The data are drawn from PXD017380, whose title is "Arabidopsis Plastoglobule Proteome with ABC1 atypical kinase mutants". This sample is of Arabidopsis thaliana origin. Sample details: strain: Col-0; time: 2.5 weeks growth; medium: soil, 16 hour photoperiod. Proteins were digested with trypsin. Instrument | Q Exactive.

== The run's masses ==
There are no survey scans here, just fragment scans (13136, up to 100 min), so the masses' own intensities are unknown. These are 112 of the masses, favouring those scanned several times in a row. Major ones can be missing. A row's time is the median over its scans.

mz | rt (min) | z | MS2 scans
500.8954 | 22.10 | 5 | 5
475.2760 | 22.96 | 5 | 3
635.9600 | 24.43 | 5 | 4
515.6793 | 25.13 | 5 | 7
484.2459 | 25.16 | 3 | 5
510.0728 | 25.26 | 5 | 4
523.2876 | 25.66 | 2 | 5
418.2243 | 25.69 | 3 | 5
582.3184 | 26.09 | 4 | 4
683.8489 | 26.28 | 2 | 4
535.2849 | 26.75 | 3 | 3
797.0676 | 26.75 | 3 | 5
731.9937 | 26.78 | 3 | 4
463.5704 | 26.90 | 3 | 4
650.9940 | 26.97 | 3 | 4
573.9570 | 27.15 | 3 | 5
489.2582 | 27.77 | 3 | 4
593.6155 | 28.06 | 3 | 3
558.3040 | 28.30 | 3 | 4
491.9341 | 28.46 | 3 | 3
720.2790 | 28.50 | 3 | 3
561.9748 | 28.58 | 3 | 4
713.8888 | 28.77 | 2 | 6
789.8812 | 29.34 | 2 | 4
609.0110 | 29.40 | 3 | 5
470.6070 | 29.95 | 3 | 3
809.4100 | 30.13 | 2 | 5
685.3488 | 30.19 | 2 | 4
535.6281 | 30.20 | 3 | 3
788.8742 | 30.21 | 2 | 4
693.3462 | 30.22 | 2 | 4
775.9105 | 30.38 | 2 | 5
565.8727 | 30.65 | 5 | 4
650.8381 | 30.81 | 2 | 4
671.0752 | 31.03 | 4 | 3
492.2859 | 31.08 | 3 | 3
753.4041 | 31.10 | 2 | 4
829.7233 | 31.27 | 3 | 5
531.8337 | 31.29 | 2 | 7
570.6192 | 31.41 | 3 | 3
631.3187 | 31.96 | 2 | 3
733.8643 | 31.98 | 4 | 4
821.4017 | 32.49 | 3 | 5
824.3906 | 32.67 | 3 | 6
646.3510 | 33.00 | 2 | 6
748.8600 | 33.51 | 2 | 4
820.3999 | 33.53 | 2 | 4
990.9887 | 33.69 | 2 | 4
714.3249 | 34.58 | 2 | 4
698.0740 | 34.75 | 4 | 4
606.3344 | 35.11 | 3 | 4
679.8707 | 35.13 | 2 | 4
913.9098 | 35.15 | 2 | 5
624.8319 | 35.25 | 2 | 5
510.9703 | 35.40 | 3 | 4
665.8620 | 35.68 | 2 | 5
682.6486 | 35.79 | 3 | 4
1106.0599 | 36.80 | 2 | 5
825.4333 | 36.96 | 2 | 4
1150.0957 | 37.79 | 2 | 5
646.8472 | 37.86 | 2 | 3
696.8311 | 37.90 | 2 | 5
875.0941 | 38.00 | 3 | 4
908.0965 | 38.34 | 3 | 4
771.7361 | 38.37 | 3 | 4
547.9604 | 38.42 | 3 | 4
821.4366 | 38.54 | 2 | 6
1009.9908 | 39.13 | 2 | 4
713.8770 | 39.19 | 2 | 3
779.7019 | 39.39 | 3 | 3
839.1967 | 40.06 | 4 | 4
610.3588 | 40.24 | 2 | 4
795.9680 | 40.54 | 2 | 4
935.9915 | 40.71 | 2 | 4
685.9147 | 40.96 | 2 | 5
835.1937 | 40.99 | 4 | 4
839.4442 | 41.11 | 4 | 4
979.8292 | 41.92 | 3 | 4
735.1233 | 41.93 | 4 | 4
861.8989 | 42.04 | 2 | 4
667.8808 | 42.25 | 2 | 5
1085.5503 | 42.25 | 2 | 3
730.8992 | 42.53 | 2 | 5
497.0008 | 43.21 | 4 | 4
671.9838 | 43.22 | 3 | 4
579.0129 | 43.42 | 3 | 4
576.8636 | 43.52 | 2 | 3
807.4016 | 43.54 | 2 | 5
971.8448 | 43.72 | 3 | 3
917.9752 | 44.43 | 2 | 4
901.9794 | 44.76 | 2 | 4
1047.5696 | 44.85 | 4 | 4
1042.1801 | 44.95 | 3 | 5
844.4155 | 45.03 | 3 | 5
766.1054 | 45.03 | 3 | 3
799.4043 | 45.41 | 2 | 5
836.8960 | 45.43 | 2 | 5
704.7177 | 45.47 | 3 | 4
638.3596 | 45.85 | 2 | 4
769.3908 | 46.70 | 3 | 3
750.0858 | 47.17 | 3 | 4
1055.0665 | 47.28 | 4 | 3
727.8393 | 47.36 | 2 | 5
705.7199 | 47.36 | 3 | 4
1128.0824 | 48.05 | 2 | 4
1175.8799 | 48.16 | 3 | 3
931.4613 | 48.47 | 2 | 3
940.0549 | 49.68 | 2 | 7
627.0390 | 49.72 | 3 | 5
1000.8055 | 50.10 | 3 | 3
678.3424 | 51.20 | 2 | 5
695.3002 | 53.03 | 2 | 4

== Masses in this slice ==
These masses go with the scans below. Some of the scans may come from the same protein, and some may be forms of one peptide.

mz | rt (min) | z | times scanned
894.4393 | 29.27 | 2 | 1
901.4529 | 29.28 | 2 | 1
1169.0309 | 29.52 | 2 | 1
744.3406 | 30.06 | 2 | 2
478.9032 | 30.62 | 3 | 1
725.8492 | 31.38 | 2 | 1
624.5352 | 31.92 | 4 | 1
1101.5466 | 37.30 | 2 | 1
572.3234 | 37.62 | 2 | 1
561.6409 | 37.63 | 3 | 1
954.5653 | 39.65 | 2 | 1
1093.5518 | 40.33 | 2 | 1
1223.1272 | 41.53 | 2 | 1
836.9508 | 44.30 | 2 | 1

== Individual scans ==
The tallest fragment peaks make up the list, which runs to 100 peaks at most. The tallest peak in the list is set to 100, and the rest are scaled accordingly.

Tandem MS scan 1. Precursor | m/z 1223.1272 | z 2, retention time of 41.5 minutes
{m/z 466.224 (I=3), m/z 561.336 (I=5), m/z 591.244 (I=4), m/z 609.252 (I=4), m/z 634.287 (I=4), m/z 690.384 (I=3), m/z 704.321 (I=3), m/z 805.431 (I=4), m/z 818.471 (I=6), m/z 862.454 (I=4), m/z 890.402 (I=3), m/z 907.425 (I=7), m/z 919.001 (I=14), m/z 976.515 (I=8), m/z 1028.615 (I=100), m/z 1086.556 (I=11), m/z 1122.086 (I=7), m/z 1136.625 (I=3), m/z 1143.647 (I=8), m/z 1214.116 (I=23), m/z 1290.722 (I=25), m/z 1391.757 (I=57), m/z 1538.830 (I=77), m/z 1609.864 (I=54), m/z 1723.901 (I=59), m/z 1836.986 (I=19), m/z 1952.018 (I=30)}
Assignments: 561.34 y5, 591.24 b6-H2O, 609.25 b6, 690.38 y6, 704.32 b7-H2O, 805.43 y14 2+, 818.47 y7, 862.45 y15 2+, 890.40 b9-NH3, 907.43 b9, 919.00 y16 2+, 976.52 y17 2+, 1028.62 y9, 1086.56 y19 2+, 1122.09 y20 2+, 1143.65 y10, 1214.12 precursor-H2O 2+, 1290.72 y11, 1391.76 y12, 1538.83 y13, 1609.86 y14, 1723.90 y15, 1836.99 y16, 1952.02 y17
Possible sequences:
1. TTAGYDLNAFTFDPIKESIVSR | 0.99

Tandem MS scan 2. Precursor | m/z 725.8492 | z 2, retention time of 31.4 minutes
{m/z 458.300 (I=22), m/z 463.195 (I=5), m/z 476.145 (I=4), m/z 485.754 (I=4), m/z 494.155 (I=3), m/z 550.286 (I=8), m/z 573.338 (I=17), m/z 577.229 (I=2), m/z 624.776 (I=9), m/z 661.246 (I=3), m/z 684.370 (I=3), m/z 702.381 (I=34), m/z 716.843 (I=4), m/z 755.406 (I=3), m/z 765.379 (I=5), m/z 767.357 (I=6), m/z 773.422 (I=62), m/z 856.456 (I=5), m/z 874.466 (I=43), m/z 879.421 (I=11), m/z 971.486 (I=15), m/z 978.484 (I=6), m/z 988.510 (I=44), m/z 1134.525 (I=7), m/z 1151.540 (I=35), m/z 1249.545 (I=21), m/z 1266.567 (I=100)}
Assignments: 485.75 y9-H2O 2+, 494.16 internal DM[Dioxidation]NT, 573.34 y5, 577.23 b5, 624.78 y11-H2O 2+, 661.25 b6-NH3, 684.37 y6-H2O, 702.38 y6, 716.84 precursor-H2O 2+, 755.41 y7-H2O, 773.42 y7, 856.46 y8-H2O, 874.47 y8, 971.49 y9-NH3, 988.51 y9, 1151.54 y10, 1249.55 y11-NH3, 1266.57 y11
Possible sequences:
1. ALDM[Dioxidation]NTAEDAIVR | 0.90

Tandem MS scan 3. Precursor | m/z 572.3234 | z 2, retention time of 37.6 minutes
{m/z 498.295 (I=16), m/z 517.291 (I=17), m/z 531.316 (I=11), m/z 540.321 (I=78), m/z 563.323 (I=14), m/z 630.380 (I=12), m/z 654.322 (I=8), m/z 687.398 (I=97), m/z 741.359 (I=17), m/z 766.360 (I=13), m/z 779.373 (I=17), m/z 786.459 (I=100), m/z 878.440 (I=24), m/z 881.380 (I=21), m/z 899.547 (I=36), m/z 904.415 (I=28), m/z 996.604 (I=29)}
Assignments: 517.29 y4, 540.32 precursor-CH4SO 2+, 563.32 precursor-H2O 2+, 630.38 y5, 687.40 y6, 786.46 y7, 899.55 y8, 996.60 y9
Possible sequences:
1. M[Oxidation]PIVGLGVWR | 0.99

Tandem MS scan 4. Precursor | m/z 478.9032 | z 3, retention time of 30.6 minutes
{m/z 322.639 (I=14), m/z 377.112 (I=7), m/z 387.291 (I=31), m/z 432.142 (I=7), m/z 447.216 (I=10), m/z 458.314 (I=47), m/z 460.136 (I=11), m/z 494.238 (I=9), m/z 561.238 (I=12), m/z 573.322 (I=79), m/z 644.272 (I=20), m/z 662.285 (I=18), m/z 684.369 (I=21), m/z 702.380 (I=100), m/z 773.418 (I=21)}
Compared with scan 2, the neutral mass is about 16.00 Da lighter. Shared peaks include that scan's y6 and y7. Shifted by that mass: scan 2's b5 to 561.24.
Assignments: 377.11 internal DM[Oxidation]N, 458.31 y4, 561.24 b5, 644.27 b6-H2O, 662.29 b6, 684.37 y6-H2O, 702.38 y6, 773.42 y7
Possible sequences:
1. ALDM[Oxidation]NTAEDAIVR | 0.90

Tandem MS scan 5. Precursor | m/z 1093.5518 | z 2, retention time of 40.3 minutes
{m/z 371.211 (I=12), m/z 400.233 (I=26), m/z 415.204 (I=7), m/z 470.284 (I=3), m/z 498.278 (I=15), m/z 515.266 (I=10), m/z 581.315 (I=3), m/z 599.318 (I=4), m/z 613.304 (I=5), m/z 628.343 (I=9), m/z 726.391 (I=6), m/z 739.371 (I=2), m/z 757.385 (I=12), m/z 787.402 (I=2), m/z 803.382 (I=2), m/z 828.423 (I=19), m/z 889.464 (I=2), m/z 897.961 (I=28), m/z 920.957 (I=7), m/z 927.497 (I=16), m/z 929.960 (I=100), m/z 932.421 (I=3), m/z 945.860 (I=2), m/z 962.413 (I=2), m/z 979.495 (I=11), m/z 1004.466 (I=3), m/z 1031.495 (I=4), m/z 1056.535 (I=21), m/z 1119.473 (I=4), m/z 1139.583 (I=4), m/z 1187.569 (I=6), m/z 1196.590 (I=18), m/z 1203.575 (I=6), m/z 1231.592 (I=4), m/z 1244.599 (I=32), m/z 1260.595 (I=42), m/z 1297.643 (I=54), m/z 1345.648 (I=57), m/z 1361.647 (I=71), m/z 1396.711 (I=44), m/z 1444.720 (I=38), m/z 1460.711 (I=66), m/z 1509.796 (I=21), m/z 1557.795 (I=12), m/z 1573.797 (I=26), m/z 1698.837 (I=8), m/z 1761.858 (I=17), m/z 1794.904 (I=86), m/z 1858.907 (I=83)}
Assignments: 400.23 y4, 498.28 internal PGMIV, 613.30 b6, 628.34 y6, 726.39 b7, 739.37 y7-H2O, 757.39 y7, 787.40 y15 2+, 828.42 y8, 897.96 y18-CH4SO 2+, 920.96 y18-H2O 2+, 927.50 y9, 929.96 y18 2+, 979.50 y19 2+, 1056.54 y10, 1196.59 y12-CH4SO, 1203.58 y11, 1260.60 y12, 1297.64 y13-CH4SO, 1361.65 y13, 1396.71 y14-CH4SO, 1460.71 y14, 1509.80 y15-CH4SO, 1573.80 y15, 1761.86 y17, 1794.90 y18-CH4SO, 1858.91 y18
Possible sequences:
1. EVVPGMIVTGM[Oxidation]EVAEIDGAPR | 0.99

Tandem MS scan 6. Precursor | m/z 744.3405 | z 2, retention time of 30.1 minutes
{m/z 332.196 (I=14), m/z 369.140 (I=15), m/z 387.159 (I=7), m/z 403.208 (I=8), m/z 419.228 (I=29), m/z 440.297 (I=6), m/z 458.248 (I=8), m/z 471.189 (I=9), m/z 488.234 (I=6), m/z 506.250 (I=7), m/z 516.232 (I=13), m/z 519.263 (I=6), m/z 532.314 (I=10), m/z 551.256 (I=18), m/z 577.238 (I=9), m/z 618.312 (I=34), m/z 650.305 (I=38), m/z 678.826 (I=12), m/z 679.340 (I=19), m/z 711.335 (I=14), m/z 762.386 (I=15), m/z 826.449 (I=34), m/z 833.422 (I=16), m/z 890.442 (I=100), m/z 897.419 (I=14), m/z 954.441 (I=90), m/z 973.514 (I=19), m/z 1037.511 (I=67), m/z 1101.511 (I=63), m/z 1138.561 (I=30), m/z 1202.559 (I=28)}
Assignments: 332.20 y3, 419.23 y4, 516.23 b5-H2O, 519.26 y10-CH4SO 2+, 532.31 y5, 551.26 y10 2+, 618.31 y12-CH4SO 2+, 650.31 y12 2+, 678.83 y13 2+, 679.34 y6, 762.39 y7-CH4SO, 833.42 y8-CH4SO, 890.44 y9-CH4SO, 897.42 y8, 954.44 y9, 1037.51 y10-CH4SO, 1101.51 y10, 1138.56 y11-CH4SO, 1202.56 y11
Possible sequences:
1. MGPTFGAM[Oxidation]M[Oxidation]ISGQK | 0.99

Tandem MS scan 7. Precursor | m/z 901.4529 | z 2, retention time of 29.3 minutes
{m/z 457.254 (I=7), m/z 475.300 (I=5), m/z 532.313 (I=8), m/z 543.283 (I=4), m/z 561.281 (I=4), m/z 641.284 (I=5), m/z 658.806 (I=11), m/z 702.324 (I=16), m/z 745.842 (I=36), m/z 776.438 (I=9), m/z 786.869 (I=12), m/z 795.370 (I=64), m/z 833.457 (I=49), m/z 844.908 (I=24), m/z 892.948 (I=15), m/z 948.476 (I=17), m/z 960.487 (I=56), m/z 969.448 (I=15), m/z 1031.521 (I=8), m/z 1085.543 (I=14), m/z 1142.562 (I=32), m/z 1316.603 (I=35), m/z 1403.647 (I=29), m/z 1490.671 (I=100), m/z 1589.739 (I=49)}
Assignments: 532.31 y6, 543.28 y11 2+, 658.81 y13 2+, 702.32 y14 2+, 745.84 y15 2+, 776.44 y8, 786.87 y16-NH3 2+, 795.37 y16 2+, 833.46 y9, 844.91 y17 2+, 892.95 precursor-NH3 2+, 948.48 y10, 969.45 b9, 1085.54 y11, 1142.56 y12, 1316.60 y13, 1403.65 y14, 1490.67 y15, 1589.74 y16
Possible sequences:
1. IVVSSC[Propionamide]GHDGPFGATGVK | 0.90

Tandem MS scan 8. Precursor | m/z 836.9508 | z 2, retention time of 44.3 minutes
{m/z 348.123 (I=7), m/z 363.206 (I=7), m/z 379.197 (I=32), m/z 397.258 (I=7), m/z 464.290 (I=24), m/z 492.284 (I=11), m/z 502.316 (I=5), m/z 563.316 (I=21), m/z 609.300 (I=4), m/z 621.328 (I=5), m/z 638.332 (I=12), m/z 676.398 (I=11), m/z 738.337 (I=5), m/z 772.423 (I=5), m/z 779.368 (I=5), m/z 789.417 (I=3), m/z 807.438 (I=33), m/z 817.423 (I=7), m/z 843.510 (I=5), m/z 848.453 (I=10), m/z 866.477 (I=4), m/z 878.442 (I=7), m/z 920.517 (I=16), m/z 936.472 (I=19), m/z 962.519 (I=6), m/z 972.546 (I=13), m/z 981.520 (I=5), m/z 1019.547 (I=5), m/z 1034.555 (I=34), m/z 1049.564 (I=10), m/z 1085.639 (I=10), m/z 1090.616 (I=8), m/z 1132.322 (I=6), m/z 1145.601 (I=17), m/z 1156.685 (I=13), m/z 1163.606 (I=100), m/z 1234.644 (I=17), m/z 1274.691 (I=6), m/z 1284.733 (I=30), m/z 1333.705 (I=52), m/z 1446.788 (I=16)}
Assignments: 379.20 b4-H2O, 492.28 b5-H2O, 563.32 y5, 621.33 b6-H2O, 676.40 y6, 772.42 y14 2+, 789.42 y7-H2O, 807.44 y7, 848.45 b8-H2O, 866.48 b8, 920.52 y8, 1034.56 y9, 1145.60 y10-H2O, 1163.61 y10, 1333.71 y12, 1446.79 y13
Possible sequences:
1. EPLGIENIMLSSLEK | 0.99

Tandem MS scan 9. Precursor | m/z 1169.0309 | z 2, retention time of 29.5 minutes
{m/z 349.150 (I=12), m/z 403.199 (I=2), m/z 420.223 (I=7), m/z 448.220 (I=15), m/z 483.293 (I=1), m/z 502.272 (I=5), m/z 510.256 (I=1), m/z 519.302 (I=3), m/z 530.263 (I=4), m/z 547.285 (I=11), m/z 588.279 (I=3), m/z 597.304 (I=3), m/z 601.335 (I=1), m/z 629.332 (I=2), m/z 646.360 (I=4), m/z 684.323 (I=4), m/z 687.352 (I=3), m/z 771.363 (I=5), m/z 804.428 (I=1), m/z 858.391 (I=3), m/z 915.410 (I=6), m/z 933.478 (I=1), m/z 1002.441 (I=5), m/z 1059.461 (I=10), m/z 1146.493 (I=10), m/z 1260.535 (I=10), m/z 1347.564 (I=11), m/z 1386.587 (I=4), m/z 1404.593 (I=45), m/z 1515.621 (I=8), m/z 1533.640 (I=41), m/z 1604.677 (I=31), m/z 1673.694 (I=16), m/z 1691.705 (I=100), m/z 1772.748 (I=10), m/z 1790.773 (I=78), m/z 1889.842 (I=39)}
Assignments: 349.15 b3, 420.22 a4, 448.22 b4, 510.26 y4, 530.26 b5-NH3, 547.29 b5, 629.33 b6-NH3, 646.36 b6, 684.32 y6, 771.36 y7, 804.43 b8, 858.39 y8, 915.41 y9, 933.48 b9, 1002.44 y10, 1059.46 y11, 1146.49 y12, 1260.54 y13, 1347.56 y14, 1386.59 y15-H2O, 1404.59 y15, 1515.62 y16-H2O, 1533.64 y16, 1604.68 y17, 1673.69 y18-H2O, 1691.71 y18, 1772.75 y19-H2O, 1790.77 y19, 1889.84 y20
Possible sequences:
1. AYNVVVSAEGSNSGSGSSSSEAYK | 0.99

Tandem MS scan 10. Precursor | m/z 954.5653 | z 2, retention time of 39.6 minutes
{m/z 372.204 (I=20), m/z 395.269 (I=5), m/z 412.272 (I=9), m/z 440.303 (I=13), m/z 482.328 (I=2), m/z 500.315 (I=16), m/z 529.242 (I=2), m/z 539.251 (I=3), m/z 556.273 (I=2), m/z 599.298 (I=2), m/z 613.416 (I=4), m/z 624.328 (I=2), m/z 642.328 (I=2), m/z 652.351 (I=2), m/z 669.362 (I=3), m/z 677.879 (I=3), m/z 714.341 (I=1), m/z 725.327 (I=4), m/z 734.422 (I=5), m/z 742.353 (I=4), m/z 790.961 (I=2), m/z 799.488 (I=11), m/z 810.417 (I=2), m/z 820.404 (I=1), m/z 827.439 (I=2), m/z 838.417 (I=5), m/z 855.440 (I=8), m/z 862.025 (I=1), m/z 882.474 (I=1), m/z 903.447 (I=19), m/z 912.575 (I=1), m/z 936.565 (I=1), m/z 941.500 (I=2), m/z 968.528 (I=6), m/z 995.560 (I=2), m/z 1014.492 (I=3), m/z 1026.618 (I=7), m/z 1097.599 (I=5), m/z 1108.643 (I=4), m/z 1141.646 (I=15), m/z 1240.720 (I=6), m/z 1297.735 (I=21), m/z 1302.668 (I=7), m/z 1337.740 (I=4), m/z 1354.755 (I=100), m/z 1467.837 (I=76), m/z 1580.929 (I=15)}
Assignments: nothing assigned
Possible sequences: unidentified

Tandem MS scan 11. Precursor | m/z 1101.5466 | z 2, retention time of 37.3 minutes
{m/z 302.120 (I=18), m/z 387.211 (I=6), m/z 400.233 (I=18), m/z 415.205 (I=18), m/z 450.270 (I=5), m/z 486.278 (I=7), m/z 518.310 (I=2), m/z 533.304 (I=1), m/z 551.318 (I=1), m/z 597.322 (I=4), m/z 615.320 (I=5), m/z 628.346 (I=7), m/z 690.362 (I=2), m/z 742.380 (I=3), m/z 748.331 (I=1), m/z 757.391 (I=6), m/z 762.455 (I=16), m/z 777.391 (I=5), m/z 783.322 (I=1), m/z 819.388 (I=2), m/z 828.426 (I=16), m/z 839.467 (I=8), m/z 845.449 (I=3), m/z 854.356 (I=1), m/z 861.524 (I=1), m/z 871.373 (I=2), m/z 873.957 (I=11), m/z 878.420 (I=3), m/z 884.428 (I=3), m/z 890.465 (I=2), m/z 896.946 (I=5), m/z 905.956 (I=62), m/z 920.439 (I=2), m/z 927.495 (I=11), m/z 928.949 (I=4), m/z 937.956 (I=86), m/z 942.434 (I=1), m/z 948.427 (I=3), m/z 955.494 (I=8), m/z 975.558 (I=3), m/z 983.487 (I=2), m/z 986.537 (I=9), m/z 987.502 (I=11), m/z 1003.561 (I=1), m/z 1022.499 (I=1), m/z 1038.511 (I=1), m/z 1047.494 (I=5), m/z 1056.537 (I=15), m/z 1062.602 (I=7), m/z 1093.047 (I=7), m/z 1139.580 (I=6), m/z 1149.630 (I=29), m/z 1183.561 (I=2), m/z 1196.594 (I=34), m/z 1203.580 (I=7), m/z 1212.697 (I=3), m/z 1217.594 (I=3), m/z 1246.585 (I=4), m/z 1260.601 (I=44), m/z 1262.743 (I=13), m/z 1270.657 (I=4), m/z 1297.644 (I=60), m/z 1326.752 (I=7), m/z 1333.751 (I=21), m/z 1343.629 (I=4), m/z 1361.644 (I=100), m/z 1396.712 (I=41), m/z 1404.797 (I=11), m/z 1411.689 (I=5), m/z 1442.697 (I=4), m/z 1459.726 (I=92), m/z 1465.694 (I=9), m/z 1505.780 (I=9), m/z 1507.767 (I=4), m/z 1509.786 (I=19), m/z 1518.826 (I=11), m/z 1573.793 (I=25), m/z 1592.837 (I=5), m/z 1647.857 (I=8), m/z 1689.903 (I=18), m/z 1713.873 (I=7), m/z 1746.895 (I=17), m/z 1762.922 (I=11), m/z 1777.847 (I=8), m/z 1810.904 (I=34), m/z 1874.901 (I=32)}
Compared with scan 5, this peptide measures about 15.99 Da heavier. Recurring here: scan 5's y7, y8, y9, y10, y11, y12, y13 and y15. Shifted by that mass, divided by the ion's charge: scan 5's b7 to 742.38, y17 to 1777.85, y18 to 1874.90, y18 2+ to 937.96, y19 2+ to 987.50.
Assignments: 302.12 internal PGM[Oxidation], 400.23 y4, 415.21 internal PGM[Oxidation]I, 615.32 internal PGM[Oxidation]IVT, 628.35 y6, 742.38 b7, 757.39 y7, 828.43 y8, 905.96 y18-CH4SO 2+, 927.50 y9, 928.95 y18-H2O 2+, 937.96 y18 2+, 955.49 y19-CH4SO 2+, 987.50 y19 2+, 1038.51 y10-H2O, 1056.54 y10, 1093.05 precursor-NH3 2+, 1139.58 y11-CH4SO, 1196.59 y12-CH4SO, 1203.58 y11, 1260.60 y12, 1297.64 y13-CH4SO, 1343.63 y13-H2O, 1361.64 y13, 1396.71 y14-CH4SO, 1442.70 y14-H2O, 1573.79 y15, 1777.85 y17, 1810.90 y18-CH4SO, 1874.90 y18
Possible sequences:
1. EVVPGM[Oxidation]IVTGM[Oxidation]EVAEIDGAPR | 0.98

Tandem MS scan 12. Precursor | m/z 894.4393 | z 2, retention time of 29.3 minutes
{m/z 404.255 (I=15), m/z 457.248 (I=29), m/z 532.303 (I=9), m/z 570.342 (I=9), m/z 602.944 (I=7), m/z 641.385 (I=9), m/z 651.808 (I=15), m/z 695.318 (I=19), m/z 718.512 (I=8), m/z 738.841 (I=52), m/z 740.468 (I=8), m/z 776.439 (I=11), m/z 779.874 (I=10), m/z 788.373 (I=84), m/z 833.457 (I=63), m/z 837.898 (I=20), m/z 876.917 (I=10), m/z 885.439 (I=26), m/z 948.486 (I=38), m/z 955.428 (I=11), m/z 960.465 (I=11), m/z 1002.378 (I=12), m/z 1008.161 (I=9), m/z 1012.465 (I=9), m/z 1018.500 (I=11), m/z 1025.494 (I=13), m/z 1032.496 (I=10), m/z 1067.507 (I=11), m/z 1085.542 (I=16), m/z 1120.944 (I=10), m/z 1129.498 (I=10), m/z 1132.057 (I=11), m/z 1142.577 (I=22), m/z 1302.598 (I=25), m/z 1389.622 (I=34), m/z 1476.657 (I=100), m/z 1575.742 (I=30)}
Relative to scan 7, the neutral mass is about 14.03 Da lighter. Shared peaks include that scan's y6, y8, y9, y10, y11 and y12. Shifted by that mass, divided by the ion's charge: that scan's b9 to 955.43, y13 to 1302.60, y13 2+ to 651.81, y14 to 1389.62, y14 2+ to 695.32.
Assignments: 404.26 y4, 532.30 y6, 651.81 y13 2+, 695.32 y14 2+, 738.84 y15 2+, 776.44 y8, 788.37 y16 2+, 833.46 y9, 837.90 y17 2+, 885.44 precursor-H2O 2+, 948.49 y10, 955.43 b9, 1012.47 b10, 1067.51 y11-H2O, 1085.54 y11, 1142.58 y12, 1302.60 y13, 1389.62 y14, 1476.66 y15, 1575.74 y16
Possible sequences:
1. IVVSSC[Carbamidomethyl]GHDGPFGATGVK | 0.90

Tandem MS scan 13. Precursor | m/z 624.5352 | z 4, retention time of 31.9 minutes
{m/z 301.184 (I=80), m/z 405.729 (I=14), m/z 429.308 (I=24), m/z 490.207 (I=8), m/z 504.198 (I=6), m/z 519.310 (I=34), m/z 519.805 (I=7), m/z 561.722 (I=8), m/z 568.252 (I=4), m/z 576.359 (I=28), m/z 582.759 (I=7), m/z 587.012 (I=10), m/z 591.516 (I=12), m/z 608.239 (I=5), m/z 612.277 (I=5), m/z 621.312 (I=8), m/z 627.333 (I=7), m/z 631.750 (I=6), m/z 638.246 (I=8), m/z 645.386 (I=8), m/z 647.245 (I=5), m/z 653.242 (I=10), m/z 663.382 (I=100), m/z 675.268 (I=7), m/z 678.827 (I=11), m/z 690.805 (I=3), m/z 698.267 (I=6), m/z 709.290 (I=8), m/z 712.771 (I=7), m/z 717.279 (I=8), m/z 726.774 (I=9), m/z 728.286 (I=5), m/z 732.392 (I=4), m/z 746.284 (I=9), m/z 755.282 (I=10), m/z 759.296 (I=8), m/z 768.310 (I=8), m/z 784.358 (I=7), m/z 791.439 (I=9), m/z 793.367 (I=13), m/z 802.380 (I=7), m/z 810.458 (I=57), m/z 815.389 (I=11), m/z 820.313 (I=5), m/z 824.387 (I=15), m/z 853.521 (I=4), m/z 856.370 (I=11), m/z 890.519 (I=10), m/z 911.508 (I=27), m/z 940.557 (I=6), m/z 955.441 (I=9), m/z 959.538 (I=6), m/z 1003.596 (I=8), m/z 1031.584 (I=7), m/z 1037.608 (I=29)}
Assignments: nothing assigned
Possible sequences: unassigned

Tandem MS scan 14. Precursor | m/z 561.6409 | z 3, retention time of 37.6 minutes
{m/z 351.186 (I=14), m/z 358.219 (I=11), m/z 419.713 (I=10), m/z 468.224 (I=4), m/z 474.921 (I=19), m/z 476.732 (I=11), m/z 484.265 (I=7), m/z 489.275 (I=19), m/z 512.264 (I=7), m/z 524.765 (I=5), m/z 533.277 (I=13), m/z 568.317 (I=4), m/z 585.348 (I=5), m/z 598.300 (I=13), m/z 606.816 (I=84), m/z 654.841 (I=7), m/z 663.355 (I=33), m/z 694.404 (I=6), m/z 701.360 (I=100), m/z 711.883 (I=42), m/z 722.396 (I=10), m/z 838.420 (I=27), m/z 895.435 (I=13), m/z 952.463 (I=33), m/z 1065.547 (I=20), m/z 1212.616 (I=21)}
Assignments: 351.19 y6 2+, 419.71 y7 2+, 468.22 y8-NH3 2+, 474.92 y12 3+, 476.73 y8 2+, 489.28 y4, 512.26 internal FLNH, 524.77 y9-NH3 2+, 533.28 y9 2+, 598.30 y10-NH3 2+, 606.82 y10 2+, 654.84 y11-NH3 2+, 663.36 y11 2+, 701.36 y6, 711.88 y12 2+, 722.40 internal PIFLNH, 838.42 y7, 952.46 y8, 1065.55 y9, 1212.62 y10
Possible sequences:
1. LFPIFLNHPDVNTR | 0.99

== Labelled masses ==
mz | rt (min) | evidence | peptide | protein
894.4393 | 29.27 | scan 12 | IVVSSC[Carbamidomethyl]GHDGPFGATGVK | THI1
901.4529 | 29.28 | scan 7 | IVVSSC[Propionamide]GHDGPFGATGVK | THI1
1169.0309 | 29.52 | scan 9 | AYNVVVSAEGSNSGSGSSSSEAYK | PTAC16
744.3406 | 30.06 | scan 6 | MGPTFGAM[Oxidation]M[Oxidation]ISGQK | THI1
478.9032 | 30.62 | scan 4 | ALDM[Oxidation]NTAEDAIVR | THI1
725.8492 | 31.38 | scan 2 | ALDM[Dioxidation]NTAEDAIVR | THI1
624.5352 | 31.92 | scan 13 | unassigned | -
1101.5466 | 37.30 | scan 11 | EVVPGM[Oxidation]IVTGM[Oxidation]EVAEIDGAPR | THI1
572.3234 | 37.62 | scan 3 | M[Oxidation]PIVGLGVWR | Putative NADPH dependent mannose 6-phosphate reductase (Q8LBG6)
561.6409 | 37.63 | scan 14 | LFPIFLNHPDVNTR | hypothetical protein (A0A7G2EB12)
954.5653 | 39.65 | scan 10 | unassigned | -
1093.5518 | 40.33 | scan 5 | EVVPGMIVTGM[Oxidation]EVAEIDGAPR | THI1
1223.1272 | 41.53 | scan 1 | TTAGYDLNAFTFDPIKESIVSR | THI1
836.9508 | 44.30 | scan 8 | EPLGIENIMLSSLEK | hypothetical protein (A0A7G2EB12)

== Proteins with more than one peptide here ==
- Scans 1, 2, 4, 5, 6, 7, 11 and 12: 5 peptides of Thiamine thiazole synthase, chloroplastic (THI1, Q38814). These scans cover residues 47-68, 226-243, 259-271 and 275-309 of its 349 residues.
- Scans 8 and 14: 2 peptides of hypothetical protein (AT9943_LOCUS7030, A0A7G2EB12). These scans cover residues 282-310 of its 398 residues.